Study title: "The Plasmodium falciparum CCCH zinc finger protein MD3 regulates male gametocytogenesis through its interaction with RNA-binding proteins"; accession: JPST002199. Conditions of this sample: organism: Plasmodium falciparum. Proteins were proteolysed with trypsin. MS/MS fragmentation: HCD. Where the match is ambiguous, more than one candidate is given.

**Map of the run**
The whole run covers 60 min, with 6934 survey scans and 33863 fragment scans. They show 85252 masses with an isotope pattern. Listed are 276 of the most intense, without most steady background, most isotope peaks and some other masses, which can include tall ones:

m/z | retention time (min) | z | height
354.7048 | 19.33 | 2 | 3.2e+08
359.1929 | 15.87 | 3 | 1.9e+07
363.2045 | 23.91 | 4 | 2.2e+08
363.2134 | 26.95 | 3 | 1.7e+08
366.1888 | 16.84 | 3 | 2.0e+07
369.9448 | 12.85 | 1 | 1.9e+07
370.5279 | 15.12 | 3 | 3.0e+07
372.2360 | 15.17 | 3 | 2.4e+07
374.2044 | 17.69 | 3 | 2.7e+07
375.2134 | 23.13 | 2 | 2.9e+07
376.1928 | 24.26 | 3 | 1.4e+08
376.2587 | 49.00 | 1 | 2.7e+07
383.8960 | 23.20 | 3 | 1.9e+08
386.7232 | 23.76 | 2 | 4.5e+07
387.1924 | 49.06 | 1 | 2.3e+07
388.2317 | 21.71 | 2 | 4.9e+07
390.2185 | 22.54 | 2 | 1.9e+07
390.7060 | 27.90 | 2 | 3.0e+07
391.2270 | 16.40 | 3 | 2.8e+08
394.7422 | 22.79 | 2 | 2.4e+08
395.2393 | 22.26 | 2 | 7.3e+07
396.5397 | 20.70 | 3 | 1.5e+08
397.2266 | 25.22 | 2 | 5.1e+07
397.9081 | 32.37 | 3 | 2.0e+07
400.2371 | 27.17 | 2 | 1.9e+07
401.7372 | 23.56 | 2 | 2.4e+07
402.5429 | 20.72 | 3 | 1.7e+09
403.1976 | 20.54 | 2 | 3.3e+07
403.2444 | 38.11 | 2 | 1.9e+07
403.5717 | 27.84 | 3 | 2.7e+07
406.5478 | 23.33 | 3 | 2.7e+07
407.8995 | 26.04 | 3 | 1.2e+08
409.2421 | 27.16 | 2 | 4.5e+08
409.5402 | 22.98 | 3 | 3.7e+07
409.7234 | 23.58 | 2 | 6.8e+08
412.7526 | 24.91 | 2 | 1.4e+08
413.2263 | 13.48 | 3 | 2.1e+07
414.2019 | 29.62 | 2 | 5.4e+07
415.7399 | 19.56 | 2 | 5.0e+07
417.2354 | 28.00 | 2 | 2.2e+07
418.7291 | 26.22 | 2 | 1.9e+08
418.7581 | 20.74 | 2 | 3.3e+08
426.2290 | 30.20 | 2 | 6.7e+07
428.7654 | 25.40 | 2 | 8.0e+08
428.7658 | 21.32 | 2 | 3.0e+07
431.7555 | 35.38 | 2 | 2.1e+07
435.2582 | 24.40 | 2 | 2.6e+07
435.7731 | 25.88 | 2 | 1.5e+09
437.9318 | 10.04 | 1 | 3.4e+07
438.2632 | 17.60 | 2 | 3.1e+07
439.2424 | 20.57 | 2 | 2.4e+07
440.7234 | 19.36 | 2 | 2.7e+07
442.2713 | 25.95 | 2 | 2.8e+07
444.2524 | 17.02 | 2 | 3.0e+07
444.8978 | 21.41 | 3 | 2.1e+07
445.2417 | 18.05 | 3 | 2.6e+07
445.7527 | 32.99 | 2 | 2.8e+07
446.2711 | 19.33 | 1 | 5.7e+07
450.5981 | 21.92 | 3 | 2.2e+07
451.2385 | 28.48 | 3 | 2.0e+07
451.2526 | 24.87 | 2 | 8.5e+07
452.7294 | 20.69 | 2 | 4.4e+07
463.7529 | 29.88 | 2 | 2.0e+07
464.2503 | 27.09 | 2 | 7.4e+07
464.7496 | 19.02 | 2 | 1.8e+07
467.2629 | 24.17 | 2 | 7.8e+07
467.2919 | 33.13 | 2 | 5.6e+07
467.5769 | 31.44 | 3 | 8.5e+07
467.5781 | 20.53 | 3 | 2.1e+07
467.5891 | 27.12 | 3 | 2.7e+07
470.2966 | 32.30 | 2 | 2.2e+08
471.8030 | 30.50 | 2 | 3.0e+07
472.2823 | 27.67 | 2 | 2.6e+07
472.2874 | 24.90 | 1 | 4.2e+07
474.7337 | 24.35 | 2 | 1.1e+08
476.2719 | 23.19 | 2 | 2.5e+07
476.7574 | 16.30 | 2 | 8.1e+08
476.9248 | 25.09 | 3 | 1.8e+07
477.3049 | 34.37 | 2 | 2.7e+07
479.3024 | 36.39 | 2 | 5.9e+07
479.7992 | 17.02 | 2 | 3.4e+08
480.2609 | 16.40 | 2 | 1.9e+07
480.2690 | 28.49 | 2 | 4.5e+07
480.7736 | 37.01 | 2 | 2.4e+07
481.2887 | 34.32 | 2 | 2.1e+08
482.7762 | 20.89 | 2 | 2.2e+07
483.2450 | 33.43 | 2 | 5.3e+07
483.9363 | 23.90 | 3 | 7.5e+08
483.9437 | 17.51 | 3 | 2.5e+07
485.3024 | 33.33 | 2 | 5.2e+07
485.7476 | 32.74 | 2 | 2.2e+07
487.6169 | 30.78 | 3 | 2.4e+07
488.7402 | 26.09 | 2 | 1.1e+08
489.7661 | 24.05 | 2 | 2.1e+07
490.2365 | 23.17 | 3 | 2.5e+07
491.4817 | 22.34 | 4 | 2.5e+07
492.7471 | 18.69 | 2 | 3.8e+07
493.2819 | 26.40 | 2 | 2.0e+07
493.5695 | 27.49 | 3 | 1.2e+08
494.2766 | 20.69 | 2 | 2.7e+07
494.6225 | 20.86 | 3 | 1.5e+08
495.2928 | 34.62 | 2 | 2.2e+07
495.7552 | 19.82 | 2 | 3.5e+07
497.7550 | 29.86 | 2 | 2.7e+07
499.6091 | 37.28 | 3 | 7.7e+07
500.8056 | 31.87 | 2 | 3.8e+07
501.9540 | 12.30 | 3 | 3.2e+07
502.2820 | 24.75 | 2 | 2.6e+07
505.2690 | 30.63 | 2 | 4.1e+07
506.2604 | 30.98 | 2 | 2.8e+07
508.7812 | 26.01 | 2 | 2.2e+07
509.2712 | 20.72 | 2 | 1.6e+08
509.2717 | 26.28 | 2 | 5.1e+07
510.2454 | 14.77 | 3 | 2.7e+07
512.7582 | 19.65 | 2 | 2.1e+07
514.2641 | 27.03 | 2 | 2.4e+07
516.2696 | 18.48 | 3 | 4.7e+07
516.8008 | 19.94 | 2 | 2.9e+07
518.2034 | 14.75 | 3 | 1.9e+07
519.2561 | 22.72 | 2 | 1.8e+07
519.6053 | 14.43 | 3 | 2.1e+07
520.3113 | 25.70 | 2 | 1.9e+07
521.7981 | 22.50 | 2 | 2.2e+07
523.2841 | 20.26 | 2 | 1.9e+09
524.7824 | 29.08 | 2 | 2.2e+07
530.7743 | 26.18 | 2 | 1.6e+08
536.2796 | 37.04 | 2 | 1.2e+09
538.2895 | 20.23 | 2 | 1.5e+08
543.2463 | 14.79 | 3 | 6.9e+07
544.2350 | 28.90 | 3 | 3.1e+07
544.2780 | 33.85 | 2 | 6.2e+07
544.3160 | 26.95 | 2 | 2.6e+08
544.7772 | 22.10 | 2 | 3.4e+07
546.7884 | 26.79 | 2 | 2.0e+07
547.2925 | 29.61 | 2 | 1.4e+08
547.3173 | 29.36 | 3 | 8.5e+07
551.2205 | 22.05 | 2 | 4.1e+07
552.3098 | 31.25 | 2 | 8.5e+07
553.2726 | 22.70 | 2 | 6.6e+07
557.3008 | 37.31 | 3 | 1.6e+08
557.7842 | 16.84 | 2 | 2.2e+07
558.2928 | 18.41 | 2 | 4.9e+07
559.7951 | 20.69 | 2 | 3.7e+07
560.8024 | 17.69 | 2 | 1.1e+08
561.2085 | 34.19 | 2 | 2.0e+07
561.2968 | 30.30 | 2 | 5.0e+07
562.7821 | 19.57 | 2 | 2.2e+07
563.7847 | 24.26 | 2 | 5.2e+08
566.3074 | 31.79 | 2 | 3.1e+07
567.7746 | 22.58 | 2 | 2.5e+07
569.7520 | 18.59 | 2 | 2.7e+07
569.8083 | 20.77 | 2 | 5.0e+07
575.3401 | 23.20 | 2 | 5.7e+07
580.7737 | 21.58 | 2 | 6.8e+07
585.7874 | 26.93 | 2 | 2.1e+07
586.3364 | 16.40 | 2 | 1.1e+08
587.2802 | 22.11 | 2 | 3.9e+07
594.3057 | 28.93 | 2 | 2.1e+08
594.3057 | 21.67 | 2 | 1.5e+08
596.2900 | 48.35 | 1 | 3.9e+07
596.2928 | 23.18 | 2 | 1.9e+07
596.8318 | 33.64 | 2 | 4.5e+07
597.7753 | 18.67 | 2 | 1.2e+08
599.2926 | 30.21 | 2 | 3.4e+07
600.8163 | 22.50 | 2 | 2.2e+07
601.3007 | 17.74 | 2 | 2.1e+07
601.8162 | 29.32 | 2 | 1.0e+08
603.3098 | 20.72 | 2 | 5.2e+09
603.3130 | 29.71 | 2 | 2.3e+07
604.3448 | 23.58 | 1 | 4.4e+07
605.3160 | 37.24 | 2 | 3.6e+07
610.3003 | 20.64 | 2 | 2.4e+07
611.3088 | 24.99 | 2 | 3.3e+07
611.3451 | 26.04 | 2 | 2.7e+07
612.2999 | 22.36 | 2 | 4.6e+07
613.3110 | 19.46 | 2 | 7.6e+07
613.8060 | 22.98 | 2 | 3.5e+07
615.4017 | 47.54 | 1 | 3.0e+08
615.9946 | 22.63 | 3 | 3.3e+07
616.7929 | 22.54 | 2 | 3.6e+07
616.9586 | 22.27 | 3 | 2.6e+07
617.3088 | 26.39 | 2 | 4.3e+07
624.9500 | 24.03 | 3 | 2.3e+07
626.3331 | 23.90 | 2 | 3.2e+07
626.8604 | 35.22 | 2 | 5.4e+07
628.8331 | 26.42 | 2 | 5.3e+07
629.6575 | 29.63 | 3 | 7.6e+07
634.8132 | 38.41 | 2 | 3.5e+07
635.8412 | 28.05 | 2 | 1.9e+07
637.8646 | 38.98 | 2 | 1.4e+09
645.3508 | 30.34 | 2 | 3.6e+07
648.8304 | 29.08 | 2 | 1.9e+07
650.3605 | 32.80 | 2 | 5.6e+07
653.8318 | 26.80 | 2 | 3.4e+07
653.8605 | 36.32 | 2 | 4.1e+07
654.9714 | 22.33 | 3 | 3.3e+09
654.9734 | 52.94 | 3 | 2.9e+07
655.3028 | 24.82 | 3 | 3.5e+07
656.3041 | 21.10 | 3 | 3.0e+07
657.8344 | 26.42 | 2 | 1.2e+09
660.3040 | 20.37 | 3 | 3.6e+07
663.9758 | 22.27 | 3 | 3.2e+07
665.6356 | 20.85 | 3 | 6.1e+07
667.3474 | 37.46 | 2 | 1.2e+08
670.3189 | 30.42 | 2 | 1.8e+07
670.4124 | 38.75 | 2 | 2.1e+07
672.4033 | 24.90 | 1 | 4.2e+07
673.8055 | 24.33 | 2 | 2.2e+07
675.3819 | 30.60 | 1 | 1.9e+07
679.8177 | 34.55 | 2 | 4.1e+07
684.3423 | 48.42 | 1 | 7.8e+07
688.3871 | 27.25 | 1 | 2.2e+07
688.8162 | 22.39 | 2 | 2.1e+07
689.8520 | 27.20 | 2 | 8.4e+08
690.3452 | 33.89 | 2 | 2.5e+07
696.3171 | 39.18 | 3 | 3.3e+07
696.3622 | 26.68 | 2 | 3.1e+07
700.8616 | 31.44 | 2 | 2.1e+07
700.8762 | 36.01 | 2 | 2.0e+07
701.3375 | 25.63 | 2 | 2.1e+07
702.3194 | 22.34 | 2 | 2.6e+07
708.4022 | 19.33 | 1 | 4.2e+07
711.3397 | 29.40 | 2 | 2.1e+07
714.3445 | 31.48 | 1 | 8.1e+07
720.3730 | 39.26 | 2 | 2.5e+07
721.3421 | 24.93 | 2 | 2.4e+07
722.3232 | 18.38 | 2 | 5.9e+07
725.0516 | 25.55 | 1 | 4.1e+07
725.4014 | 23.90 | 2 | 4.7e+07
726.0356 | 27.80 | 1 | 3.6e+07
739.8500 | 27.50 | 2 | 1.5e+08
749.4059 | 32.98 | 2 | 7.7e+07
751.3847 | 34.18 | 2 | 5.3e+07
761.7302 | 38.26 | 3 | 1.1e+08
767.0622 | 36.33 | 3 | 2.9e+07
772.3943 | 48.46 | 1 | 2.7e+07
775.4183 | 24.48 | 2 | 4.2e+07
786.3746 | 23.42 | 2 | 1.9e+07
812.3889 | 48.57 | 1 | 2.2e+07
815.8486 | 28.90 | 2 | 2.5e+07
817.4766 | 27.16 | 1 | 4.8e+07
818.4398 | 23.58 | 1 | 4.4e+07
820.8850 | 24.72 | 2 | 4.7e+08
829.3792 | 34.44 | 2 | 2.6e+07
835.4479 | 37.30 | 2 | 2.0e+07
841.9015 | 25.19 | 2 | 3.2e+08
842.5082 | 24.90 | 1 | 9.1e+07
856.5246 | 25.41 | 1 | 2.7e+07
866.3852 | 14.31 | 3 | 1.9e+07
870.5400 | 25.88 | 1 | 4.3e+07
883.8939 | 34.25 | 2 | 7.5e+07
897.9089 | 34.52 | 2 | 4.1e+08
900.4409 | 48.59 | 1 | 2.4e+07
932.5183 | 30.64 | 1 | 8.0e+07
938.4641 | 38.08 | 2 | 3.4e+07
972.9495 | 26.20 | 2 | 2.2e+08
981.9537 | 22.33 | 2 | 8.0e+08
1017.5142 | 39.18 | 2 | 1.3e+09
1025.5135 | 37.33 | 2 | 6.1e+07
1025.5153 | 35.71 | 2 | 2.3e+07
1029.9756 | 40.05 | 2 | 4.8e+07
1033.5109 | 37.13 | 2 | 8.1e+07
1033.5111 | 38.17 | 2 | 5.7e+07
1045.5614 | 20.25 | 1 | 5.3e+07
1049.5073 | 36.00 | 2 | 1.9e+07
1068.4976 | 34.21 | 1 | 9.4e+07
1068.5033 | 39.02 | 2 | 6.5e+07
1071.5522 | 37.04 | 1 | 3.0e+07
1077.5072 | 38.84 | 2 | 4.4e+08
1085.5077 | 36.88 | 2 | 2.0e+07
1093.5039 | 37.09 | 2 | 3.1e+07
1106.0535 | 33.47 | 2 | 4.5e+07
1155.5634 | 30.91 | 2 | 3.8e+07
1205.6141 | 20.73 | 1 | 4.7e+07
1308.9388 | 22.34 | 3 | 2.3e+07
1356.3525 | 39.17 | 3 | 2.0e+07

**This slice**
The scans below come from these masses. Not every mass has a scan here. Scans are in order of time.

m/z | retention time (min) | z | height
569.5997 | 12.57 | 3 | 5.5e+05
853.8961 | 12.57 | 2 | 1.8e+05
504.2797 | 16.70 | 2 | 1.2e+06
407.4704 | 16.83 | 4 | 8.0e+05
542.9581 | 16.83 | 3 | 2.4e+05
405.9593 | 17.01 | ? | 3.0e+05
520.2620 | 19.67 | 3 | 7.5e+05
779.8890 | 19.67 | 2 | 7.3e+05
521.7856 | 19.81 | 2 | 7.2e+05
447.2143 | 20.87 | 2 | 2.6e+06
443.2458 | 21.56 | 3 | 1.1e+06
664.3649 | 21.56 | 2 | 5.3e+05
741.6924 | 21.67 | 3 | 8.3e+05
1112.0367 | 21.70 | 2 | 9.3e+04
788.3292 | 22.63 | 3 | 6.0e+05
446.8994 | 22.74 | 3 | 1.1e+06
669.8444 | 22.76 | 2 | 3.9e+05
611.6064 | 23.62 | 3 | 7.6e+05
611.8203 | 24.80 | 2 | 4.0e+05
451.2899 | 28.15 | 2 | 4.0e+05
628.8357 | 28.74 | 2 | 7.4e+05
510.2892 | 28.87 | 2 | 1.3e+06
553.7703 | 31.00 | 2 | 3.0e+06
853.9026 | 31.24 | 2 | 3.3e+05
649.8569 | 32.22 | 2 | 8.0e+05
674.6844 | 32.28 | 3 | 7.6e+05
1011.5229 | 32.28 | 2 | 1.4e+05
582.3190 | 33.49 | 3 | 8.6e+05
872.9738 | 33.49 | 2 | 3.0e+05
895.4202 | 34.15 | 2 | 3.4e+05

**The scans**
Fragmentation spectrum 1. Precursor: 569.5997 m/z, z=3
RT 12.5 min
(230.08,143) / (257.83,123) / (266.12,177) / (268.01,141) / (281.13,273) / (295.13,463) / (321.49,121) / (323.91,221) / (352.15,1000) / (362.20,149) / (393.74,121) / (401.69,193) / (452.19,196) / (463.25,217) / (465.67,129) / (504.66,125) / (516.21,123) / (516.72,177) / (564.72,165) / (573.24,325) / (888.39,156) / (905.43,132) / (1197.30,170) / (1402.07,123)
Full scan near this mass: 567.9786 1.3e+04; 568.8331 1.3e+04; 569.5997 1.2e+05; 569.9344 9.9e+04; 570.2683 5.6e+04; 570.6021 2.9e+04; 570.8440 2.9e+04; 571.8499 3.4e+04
Possible peptides:
- HQGEHNVNDNVTSQK (near certain)
Identified fragments:
b6^2 352.15
b5^2 295.13
b10^2 573.24
y4 463.25
b4 452.19
b7^2 401.69
b2 266.12
b10-NH3^2 564.72
y8-NH3 888.39
y3 362.20
ND internal 230.08
y8 905.43
b9^2 516.21

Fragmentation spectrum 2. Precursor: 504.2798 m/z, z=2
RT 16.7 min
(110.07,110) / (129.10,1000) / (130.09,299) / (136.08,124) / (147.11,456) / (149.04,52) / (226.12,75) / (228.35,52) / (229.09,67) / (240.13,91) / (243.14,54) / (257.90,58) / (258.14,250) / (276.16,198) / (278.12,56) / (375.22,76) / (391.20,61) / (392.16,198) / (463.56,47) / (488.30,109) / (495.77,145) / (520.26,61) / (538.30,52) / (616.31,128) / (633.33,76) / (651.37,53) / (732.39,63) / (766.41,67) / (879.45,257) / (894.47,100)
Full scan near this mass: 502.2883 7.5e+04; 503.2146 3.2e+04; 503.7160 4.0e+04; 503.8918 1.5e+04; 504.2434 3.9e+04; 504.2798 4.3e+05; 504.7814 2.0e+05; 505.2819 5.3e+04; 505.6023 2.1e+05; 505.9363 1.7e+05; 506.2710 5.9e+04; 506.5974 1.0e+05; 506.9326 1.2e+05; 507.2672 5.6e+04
Possible peptides:
- KNNYLVEK (near certain)
Identified fragments:
y1-H2O 129.10
y1 147.11
y1-NH3 130.09
y7 879.45
y2-H2O 258.14
y2 276.16
NNY internal 392.16
precursor-NH3^2 495.77
b5-NH3 616.31
imm(Y) 136.08
y4 488.30
y3 375.22
b5 633.33
b2-NH3 226.12
NN internal 229.09
b6 732.39
b4 520.26
b2 243.14
y5 651.37

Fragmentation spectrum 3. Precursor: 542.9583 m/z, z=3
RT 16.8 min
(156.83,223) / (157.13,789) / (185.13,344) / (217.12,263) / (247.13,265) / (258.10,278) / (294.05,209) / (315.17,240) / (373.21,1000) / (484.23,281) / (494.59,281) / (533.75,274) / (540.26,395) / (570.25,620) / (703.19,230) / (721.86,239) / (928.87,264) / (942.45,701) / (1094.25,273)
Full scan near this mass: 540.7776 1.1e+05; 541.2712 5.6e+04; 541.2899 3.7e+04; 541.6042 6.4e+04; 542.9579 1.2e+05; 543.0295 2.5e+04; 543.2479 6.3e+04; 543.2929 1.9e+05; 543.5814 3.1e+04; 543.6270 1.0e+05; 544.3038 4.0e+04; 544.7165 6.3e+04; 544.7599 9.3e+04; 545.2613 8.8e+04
Possible peptides:
- LAIIHHPDKGGDPEK (very likely)
Identified fragments:
y3 373.21
a2 157.13
y9 942.45
PDKGGD internal 570.25
y10^2 540.26
b2 185.13

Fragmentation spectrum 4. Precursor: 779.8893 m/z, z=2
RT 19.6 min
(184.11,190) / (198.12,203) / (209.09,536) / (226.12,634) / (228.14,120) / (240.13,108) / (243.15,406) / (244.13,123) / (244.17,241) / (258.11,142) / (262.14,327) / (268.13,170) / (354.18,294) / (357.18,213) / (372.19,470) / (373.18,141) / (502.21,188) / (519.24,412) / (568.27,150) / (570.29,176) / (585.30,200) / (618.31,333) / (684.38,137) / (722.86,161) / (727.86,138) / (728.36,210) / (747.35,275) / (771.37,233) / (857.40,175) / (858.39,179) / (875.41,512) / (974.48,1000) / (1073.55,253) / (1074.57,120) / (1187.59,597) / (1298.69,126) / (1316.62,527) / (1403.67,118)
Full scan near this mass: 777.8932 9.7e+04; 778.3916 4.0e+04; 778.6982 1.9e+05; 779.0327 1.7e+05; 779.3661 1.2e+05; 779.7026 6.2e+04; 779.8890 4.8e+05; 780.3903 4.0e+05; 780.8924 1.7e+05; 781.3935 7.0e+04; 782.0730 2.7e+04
Possible peptides:
- NKENVVQEVQEDK (near certain)
Identified fragments:
y8 974.48
b2-NH3 226.12
y10 1187.59
y11 1316.62
y7 875.41
b3 372.19
y4 519.24
b2 243.15
y5 618.31
y2 262.14
b3-H2O 354.18
y6 747.35
y9 1073.55
precursor-NH3^2 771.37
VQE internal 357.18
b5 585.30
y4-NH3 502.21
y7-NH3 858.39
y7-H2O 857.40
y12^2 722.86
b5-NH3 568.27
QE internal 258.11
y3-H2O 373.18
VQ internal 228.14

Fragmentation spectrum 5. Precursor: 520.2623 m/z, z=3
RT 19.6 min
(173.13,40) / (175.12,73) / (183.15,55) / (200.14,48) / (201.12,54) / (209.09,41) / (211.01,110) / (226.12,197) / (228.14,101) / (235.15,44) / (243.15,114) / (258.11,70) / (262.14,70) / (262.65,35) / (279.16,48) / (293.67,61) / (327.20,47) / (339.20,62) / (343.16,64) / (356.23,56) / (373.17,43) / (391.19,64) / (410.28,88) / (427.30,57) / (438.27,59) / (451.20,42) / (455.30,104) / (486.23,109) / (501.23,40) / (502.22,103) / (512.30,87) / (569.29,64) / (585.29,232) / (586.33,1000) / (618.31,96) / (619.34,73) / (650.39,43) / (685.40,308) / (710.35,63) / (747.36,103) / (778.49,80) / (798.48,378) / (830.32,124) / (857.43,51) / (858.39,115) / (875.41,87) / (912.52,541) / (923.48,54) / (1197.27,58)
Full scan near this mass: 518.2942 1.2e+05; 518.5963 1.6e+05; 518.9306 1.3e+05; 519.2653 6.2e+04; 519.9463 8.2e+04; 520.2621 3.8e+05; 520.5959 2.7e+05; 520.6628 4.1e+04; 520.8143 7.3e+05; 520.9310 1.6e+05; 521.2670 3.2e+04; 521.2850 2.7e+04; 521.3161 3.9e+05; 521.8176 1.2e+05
The same neutral mass as scan 4, in a different charge state and at about the same time. Recurring here: scan 4's b2, b5, y2, y5, y6 and y7.
Possible peptides:
- NKENVVQEVQEDK (near certain)
Identified fragments:
b5 585.29
b2-NH3 226.12
y7-NH3 858.39
b2 243.15
b4 486.23
y4-NH3 502.22
y6 747.36
y5 618.31
y7 875.41
y2 262.14
ENV internal 343.16
y3 391.19
VVQ internal 327.20
y3-H2O 373.17
y4-H2O 501.23
Likely also present: KNIVPQVSR, charge 2, m/z 520.81; its peaks: y1 175.12, b3 356.23, b4 455.30, y5 586.33, y6 685.40, y7 798.48, y8 912.52

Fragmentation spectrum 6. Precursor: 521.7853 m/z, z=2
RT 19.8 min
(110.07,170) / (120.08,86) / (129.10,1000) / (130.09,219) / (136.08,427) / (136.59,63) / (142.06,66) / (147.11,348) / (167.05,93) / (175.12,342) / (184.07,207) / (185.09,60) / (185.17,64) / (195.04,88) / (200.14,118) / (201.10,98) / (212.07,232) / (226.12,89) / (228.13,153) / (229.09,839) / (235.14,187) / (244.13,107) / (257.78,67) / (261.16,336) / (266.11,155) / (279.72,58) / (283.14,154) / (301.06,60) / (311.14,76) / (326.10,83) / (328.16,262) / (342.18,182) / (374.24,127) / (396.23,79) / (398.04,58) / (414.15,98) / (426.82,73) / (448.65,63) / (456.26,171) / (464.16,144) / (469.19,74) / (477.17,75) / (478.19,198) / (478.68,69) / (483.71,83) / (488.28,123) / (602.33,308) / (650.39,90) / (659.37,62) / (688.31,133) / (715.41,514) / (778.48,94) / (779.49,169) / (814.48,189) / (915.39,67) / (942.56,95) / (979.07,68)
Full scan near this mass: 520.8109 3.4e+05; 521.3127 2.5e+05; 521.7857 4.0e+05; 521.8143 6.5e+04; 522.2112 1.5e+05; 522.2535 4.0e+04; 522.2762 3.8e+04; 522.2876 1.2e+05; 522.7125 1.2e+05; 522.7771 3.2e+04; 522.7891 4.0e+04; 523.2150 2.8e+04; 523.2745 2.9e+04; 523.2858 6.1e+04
Possible peptides:
- NNVINNINK (near certain)
Identified fragments:
y1-H2O 129.10
b2 229.09
y6 715.41
y1 147.11
y2 261.16
y5 602.33
b3 328.16
b2-NH3 212.07
y1-NH3 130.09
y7 814.48
INN internal 342.18
y8-NH3^2 456.26
IN internal 228.13
y3 374.24
y4 488.28
IN-CO internal 200.14
y2-NH3 244.13
a2 201.10
b3-NH3 311.14

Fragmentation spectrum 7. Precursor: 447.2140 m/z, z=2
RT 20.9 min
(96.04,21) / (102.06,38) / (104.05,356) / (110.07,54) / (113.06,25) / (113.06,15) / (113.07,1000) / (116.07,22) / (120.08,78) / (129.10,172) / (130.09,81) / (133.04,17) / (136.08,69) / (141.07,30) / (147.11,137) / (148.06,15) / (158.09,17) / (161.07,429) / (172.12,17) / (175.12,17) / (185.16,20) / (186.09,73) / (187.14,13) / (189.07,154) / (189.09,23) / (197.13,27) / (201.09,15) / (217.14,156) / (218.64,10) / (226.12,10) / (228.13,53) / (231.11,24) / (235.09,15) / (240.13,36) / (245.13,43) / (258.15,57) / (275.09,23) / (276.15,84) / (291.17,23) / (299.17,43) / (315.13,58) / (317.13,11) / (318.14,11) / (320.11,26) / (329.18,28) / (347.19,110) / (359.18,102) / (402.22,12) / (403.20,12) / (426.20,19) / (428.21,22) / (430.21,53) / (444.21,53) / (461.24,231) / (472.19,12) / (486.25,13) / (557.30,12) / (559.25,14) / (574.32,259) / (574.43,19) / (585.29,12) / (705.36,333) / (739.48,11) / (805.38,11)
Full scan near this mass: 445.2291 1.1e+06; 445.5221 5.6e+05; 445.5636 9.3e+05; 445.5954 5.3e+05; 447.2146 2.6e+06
Possible peptides:
- GMMINAEK (near certain)
Identified fragments:
a2 161.07
imm(M) 104.05
y6 705.36
y5 574.32
y4 461.24
y1-H2O 129.10
MI-CO internal 217.14
b2 189.07
y1 147.11
y3 347.19
MIN internal 359.18
y2 276.15
y1-NH3 130.09
NA internal 186.09
NAE internal 315.13
y2-H2O 258.15
y4-NH3 444.21
IN internal 228.13
MINA internal 430.21
MI internal 245.13
INA internal 299.17
imm(E) 102.06
y3-H2O 329.18
b3 320.11
INAE internal 428.21
NA-CO internal 158.09
AE internal 201.09
y5-NH3 557.30

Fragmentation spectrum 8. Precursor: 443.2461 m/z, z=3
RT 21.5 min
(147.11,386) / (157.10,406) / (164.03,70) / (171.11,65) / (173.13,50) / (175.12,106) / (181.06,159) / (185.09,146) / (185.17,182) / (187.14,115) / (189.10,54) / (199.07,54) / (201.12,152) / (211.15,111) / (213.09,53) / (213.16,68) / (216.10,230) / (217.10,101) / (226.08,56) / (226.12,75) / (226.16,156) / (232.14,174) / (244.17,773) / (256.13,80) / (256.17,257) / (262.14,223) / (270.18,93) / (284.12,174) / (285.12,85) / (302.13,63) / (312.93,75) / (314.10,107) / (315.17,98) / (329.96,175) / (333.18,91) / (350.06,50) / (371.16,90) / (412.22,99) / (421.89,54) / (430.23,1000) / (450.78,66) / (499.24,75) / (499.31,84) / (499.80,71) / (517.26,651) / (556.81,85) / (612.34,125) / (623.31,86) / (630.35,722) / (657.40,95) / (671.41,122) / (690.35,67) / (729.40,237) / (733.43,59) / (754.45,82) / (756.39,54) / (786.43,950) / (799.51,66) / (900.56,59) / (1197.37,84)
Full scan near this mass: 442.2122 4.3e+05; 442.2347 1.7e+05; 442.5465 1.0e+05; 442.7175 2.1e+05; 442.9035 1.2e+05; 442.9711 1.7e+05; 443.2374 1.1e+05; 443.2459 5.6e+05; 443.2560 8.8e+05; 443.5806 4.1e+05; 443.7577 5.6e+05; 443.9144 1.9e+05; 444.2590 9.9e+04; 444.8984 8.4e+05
Possible peptides:
- SQDPTKSVQIPK (near certain)
Identified fragments:
y2 244.17
y1 147.11
b2 216.10
y2-H2O 226.16
y11-NH3^2 612.34
y6 671.41
b3-NH3 314.10
SVQ internal 315.17
y10^2 556.81
y9^2 499.31
y7 799.51
y8^2 450.78
y8 900.56
b2-NH3 199.07

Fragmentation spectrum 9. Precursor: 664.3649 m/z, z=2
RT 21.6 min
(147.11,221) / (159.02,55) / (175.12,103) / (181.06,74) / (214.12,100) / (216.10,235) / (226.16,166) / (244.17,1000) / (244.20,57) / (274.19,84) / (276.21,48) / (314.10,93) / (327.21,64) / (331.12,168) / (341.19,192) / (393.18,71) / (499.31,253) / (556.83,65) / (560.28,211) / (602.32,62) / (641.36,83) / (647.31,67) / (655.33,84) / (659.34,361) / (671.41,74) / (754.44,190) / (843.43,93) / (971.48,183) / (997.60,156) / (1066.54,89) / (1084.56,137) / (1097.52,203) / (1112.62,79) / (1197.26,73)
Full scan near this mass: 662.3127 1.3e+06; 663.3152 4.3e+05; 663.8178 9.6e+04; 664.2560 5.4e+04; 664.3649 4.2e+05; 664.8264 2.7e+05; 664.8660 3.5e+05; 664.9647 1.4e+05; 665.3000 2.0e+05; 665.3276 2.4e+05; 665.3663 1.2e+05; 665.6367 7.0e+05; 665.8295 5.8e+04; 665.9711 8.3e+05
Same neutral mass as scan 8, in a different charge state and at about the same time. Shared peaks include that scan's b2, y1, y2, y6, y9^2 and y10^2.
Possible peptides:
- SQDPTKSVQIPK (near certain)
Identified fragments:
y2 244.17
y9^2 499.31
b2 216.10
y1 147.11
b9 971.48
b3 331.12
y2-H2O 226.16
y9 997.60
b10 1084.56
b8 843.43
b3-NH3 314.10
b10-H2O 1066.54
PTKSVQ internal 641.36
y10 1112.62
y6 671.41
y10^2 556.83
y6-H2O^2 327.21

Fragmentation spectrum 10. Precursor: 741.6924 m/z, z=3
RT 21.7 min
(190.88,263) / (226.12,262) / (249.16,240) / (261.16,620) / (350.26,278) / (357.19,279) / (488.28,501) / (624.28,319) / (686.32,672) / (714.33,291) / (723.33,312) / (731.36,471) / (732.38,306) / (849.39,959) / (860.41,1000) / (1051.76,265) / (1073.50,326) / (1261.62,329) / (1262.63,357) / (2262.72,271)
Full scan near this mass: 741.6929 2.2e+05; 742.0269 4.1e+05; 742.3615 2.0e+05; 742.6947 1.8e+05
Possible peptides:
- NKNNSQYISTNVENENLNK (near certain)
Identified fragments:
y7 860.41
b7 849.39
b6 686.32
y2 261.16
y4 488.28
y6 731.36
y11 M+1 1262.63
y11 1261.62
b11-NH3^2 624.28
b3 357.19
b2-NH3 226.12

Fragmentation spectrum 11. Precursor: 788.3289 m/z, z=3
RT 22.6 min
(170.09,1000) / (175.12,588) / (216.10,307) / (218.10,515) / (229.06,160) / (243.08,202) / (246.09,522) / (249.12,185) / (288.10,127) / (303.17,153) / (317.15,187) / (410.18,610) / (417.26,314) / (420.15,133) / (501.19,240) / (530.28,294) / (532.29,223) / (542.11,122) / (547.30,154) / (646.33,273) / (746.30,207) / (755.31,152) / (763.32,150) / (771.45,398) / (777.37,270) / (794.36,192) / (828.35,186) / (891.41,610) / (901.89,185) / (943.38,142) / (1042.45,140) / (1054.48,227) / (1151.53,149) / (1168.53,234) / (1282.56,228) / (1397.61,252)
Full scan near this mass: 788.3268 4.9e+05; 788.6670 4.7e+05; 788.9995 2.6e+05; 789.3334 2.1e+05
Possible peptides:
- NMTNTFEQDNNYNMNDNKR (near certain)
Identified fragments:
y7 891.41
y1 175.12
b2 246.09
a2 218.10
y3 417.26
TN internal 216.10
y5 646.33
y6 777.37
y9 1168.53
y10 1282.56
y8 1054.48
y4 532.29
TNT internal 317.15
TF internal 249.12
b2-NH3 229.06
y12^2 763.32
y15-NH3^2 943.38

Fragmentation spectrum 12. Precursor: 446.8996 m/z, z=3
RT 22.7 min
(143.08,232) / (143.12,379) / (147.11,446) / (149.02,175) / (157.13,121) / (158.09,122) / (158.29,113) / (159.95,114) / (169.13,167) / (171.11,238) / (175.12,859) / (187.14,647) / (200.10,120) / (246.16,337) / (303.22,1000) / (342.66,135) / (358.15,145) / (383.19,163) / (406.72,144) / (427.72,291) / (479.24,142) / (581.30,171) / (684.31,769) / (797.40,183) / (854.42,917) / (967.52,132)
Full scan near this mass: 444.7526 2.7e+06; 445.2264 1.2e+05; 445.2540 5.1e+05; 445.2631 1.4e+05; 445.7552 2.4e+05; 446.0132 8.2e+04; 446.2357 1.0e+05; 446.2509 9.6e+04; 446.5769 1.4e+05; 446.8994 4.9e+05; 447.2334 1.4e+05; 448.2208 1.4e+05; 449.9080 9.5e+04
Possible peptides:
- AAQTIGICYDKR (near certain)
Identified fragments:
y2 303.22
y7 854.42
y1 175.12
y5 684.31
IG-CO internal 143.12
y7^2 427.72
IG internal 171.11
b2 143.08
y6 797.40
y4 581.30
y5^2 342.66
y1-NH3 158.09
AQ internal 200.10

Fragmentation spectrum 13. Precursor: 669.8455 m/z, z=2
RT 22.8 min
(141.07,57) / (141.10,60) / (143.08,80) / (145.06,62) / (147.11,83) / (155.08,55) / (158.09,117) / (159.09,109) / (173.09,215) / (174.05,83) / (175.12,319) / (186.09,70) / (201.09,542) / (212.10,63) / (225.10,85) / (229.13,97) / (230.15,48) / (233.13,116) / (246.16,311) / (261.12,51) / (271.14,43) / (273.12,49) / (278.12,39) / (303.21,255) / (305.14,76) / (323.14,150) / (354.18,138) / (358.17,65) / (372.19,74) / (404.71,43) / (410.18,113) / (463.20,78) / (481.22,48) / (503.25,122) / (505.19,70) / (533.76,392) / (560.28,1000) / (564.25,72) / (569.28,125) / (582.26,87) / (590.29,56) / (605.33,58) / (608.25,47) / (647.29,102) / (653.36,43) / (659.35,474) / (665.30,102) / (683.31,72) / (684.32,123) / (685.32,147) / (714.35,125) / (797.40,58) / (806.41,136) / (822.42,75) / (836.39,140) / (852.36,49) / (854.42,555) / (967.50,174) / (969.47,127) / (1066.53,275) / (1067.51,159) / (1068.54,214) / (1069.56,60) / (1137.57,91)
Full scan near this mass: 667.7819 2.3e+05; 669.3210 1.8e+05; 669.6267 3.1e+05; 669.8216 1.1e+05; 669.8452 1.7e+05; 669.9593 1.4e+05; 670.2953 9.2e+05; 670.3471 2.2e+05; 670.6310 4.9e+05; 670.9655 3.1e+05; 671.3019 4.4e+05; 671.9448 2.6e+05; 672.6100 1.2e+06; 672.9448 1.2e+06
The same neutral mass as scan 12, at another charge and at about the same time. The peaks in common include scan 12's b2, y1, y2, y5, y6 and y7.
Possible peptides:
- AAQTIGICYDKR (near certain)
Identified fragments:
y7 854.42
y1 175.12
y2 303.21
y9 1068.54
y8 967.50
y7-H2O 836.39
b4-H2O 354.18
y5 684.32
y1-NH3 158.09
b2 143.08
b4 372.19
y6 797.40
y10-NH3^2 590.29
b3 271.14

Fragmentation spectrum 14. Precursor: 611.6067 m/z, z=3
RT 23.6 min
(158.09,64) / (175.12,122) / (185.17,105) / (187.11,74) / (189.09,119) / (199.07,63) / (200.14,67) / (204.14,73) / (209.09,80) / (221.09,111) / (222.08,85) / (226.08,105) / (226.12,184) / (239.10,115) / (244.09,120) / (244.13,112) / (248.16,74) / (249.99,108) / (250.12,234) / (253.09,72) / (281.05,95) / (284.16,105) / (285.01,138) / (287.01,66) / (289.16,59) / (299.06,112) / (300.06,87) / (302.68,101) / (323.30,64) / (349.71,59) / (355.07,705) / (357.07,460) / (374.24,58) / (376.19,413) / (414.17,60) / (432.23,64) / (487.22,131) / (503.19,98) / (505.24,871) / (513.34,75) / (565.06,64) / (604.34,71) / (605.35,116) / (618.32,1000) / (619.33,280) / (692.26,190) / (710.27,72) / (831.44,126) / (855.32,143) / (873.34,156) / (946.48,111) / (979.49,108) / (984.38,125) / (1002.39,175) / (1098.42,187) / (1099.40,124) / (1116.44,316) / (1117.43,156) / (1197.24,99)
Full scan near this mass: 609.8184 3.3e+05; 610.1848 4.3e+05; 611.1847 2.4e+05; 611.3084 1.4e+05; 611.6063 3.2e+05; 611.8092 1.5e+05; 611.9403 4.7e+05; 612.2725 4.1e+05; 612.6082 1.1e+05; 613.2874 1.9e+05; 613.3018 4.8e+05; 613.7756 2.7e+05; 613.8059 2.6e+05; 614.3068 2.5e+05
Possible peptides:
- ENVDHDYENVIESNR (near certain)
Identified fragments:
y5 618.32
y4 505.24
y3 376.19
b9 1116.44
b6-H2O 692.26
b9-H2O 1098.42
b8 1002.39
b7 873.34
b7-H2O 855.32
y4-H2O 487.22
y7 831.44
b8-H2O 984.38
b9-NH3 1099.40
y1 175.12
b2 244.09
b2-H2O 226.08
DH internal 253.09
b6 710.27
y1-NH3 158.09
y2 289.16

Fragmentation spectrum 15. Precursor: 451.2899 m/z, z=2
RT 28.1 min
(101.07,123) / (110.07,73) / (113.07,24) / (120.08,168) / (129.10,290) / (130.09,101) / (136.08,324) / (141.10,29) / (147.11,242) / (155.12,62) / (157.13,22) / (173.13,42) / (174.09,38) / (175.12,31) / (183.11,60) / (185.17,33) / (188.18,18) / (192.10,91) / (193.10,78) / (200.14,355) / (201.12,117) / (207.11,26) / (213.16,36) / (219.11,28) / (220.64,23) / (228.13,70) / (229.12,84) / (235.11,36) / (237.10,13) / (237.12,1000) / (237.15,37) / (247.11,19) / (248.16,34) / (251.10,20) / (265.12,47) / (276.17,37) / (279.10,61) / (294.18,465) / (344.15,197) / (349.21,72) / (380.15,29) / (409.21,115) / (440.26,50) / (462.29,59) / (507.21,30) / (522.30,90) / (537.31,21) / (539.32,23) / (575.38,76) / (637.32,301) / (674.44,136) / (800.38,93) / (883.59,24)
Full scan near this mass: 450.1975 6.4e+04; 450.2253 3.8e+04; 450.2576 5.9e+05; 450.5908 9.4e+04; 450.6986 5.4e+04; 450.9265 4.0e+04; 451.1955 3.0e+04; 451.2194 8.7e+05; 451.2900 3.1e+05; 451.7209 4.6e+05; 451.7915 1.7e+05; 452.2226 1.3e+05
Possible peptides:
- NIVIITTK (near certain)
Identified fragments:
a2 200.14
y1-H2O 129.10
y1 147.11
y6 674.44
y1-NH3 130.09
y5 575.38
y3 349.21
b2 228.13
y4 462.29
y2 248.16

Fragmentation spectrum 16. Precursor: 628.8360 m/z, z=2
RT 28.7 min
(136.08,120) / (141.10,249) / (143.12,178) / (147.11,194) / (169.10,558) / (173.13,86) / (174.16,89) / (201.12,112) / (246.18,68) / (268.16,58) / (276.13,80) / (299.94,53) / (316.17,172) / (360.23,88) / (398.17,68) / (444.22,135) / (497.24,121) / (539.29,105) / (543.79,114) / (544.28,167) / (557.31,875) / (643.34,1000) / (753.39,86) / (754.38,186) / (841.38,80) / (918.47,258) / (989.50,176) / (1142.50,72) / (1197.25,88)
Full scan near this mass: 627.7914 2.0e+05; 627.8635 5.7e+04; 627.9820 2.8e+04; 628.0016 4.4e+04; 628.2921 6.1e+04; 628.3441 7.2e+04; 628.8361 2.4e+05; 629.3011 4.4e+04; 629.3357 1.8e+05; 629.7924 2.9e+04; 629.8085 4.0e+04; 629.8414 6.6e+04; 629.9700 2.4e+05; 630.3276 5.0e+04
Possible peptides:
- GLPAFQPGENVK (near certain)
Identified fragments:
y6 643.34
PA internal 169.10
y8 918.47
PA-CO internal 141.10
y1 147.11
y7-NH3 754.38
a2 143.12
y9 989.50
PAF internal 316.17
PAFQ internal 444.22
PGENV internal 497.24
y10^2 543.79
y3 360.23
y7-H2O 753.39
FQ internal 276.13
PGEN internal 398.17
y2 246.18
b3 268.16

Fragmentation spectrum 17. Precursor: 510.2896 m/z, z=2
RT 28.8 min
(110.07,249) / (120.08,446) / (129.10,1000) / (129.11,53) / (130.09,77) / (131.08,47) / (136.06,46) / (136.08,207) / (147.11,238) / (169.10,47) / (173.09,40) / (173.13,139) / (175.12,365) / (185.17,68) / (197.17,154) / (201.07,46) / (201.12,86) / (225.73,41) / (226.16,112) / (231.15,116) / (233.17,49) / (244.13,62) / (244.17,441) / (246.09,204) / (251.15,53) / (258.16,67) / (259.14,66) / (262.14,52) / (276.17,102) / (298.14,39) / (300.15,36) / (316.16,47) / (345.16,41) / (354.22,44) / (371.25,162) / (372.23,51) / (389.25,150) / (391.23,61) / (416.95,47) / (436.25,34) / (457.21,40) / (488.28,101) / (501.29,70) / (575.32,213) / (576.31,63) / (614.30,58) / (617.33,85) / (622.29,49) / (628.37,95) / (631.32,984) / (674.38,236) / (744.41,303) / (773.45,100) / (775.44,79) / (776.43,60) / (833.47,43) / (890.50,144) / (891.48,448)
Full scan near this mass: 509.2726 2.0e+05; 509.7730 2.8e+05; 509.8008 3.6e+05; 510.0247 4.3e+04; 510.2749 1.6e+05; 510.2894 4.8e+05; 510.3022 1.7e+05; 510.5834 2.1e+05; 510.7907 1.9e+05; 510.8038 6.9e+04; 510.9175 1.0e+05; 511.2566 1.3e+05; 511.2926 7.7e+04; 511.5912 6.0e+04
Possible peptides:
- KFIPLMDR (near certain)
Identified fragments:
y5 631.32
y7 891.48
imm(F) 120.08
y1 175.12
y6 744.41
b3-H2O 371.25
b3 389.25
b2 276.17
precursor-H2O^2 501.29
b2-H2O 258.16
b2-NH3 259.14
y5-NH3 614.30
imm(R) 129.11
b3-NH3 372.23
y5^2 316.16
PLMD internal 457.21

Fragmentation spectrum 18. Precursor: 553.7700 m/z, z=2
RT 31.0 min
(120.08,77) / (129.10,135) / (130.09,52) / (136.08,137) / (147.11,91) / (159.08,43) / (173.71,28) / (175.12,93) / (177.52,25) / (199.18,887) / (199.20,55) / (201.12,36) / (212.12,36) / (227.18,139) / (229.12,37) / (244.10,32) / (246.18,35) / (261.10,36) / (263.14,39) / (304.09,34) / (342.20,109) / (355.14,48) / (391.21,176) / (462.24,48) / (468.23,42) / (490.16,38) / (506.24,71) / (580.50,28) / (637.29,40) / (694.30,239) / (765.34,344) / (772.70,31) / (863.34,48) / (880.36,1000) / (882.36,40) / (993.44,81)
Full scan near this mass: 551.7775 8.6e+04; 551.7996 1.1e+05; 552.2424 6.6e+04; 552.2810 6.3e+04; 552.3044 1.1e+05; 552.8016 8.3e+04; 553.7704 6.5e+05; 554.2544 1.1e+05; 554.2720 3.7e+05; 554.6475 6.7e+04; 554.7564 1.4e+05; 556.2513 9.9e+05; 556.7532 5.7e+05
Possible peptides:
- LIDAGMDICR (near certain)
Identified fragments:
y8 880.36
a2 199.18
y7 765.34
y6 694.30
y3 391.21
b2 227.18
b3 342.20
y1 175.12
y9 993.44
y4 506.24
y8-NH3 863.34
y5 637.29
ID internal 229.12
ID-CO internal 201.12
y2-NH3 261.10
DAG internal 244.10

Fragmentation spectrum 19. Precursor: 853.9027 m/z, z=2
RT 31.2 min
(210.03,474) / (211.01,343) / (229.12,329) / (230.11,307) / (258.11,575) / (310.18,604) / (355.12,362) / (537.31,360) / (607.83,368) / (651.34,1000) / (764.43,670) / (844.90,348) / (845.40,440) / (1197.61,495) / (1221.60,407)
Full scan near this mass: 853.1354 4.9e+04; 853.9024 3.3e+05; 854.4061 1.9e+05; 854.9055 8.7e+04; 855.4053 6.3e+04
Possible peptides:
- QENNDNDLINNLYK (very likely)
Identified fragments:
y5 651.34
y6 764.43
y2 310.18
b2 258.11
precursor-NH3^2 845.40
y10 1221.60
b3-NH3 355.12
y4 537.31
precursor-H2O^2 844.90
DL internal 229.12
a2 230.11

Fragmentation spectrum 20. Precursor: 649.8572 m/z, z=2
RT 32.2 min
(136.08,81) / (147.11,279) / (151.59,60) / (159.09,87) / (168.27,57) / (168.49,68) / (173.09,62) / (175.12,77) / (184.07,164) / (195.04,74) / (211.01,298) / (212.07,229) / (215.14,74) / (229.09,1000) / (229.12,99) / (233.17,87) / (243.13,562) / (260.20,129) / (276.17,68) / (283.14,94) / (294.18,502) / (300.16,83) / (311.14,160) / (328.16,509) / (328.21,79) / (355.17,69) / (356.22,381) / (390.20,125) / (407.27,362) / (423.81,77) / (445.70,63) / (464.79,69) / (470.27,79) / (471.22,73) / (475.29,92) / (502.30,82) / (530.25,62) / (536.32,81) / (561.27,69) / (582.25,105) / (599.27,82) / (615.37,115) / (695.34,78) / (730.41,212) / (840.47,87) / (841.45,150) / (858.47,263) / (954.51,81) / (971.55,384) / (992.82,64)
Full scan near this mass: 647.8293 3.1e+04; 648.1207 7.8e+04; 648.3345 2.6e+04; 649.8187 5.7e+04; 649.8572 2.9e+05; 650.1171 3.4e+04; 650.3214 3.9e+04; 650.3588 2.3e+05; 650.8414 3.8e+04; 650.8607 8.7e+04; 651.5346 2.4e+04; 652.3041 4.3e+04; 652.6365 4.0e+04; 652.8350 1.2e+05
Possible peptides:
- NNVIQDLNQIK (near certain)
Identified fragments:
b2 229.09
b3 328.16
y8 971.55
y1 147.11
y7 858.47
b2-NH3 212.07
y6 730.41
b3-NH3 311.14
y7-NH3 841.45
y2 260.20
DL internal 229.12
y7-H2O 840.47
a3 300.16
y4 502.30

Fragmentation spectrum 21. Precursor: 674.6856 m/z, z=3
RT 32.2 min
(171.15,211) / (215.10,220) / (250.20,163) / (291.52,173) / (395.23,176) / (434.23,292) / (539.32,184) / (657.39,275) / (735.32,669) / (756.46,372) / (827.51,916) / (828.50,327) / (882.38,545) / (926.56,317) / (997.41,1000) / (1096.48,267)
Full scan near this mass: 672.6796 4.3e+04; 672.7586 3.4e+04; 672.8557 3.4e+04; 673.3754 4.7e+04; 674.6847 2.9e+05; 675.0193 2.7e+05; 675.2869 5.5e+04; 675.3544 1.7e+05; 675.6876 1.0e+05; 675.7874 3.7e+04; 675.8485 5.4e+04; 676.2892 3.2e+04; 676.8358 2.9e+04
Possible peptides:
- KIIGASSVAVVDFGEDSAEK (very likely)
Identified fragments:
y9 997.41
b9 827.51
y7 735.32
y8 882.38
b8 756.46
b10 926.56
y4 434.23
b7 657.39
y10 1096.48
VD internal 215.10

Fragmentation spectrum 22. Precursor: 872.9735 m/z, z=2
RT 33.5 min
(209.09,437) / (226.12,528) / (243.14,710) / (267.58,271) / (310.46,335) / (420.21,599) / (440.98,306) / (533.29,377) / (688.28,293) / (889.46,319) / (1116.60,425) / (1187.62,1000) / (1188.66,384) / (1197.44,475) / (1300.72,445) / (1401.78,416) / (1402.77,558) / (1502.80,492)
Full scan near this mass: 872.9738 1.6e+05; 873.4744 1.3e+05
Possible peptides:
- NKTTIANINELIEGSK (near certain)
Identified fragments:
y11 1187.62
b2 243.14
y4 420.21
b2-NH3 226.12
y14 1502.80
y12 1300.72
y10 1116.60
y13 1401.78
y5 533.29
y8 889.46

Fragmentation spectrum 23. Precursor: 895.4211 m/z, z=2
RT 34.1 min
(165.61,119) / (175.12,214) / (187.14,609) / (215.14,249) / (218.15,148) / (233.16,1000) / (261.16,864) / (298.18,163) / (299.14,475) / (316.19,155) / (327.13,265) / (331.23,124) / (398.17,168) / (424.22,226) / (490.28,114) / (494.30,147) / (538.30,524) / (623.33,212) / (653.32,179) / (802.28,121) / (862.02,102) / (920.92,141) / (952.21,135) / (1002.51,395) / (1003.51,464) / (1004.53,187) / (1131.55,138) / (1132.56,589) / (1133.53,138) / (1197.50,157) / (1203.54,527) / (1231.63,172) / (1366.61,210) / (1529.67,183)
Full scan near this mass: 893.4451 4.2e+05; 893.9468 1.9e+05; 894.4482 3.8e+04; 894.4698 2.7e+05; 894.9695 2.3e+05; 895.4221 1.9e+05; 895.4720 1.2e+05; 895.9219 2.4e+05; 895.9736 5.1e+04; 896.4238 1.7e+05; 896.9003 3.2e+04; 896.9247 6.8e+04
Possible peptides:
- FIYYASGDSYEYLAK (near certain)
Identified fragments:
a2 233.16
b2 261.16
y11 1203.54
b3 424.22
y5 623.33
y12 1366.61
y13 1529.67
YYA internal 398.17
y2 218.15
y4 494.30
y3 331.23

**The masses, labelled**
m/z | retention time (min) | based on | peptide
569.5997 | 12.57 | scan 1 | HQGEHNVNDNVTSQK
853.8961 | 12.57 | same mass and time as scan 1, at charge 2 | HQGEHNVNDNVTSQK
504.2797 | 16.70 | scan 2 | KNNYLVEK
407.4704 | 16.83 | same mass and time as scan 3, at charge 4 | LAIIHHPDKGGDPEK
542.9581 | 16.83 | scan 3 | LAIIHHPDKGGDPEK
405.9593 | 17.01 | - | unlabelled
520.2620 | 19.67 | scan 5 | NKENVVQEVQEDK
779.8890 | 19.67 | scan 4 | NKENVVQEVQEDK
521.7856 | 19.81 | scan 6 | NNVINNINK
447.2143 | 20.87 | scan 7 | GMMINAEK
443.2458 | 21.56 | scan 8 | SQDPTKSVQIPK
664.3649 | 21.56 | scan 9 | SQDPTKSVQIPK
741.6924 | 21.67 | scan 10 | NKNNSQYISTNVENENLNK
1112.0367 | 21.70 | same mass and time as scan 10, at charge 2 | NKNNSQYISTNVENENLNK
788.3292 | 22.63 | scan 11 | NMTNTFEQDNNYNMNDNKR
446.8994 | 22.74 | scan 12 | AAQTIGICYDKR
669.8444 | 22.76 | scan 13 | AAQTIGICYDKR
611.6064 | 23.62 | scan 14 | ENVDHDYENVIESNR
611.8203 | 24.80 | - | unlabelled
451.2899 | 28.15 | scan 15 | NIVIITTK
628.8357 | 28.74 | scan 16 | GLPAFQPGENVK
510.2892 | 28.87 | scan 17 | KFIPLMDR
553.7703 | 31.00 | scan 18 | LIDAGMDICR
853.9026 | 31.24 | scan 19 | QENNDNDLINNLYK
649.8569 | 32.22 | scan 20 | NNVIQDLNQIK
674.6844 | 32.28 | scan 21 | KIIGASSVAVVDFGEDSAEK
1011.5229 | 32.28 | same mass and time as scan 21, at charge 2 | KIIGASSVAVVDFGEDSAEK
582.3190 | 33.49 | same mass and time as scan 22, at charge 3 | NKTTIANINELIEGSK
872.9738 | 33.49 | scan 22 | NKTTIANINELIEGSK
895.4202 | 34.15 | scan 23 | FIYYASGDSYEYLAK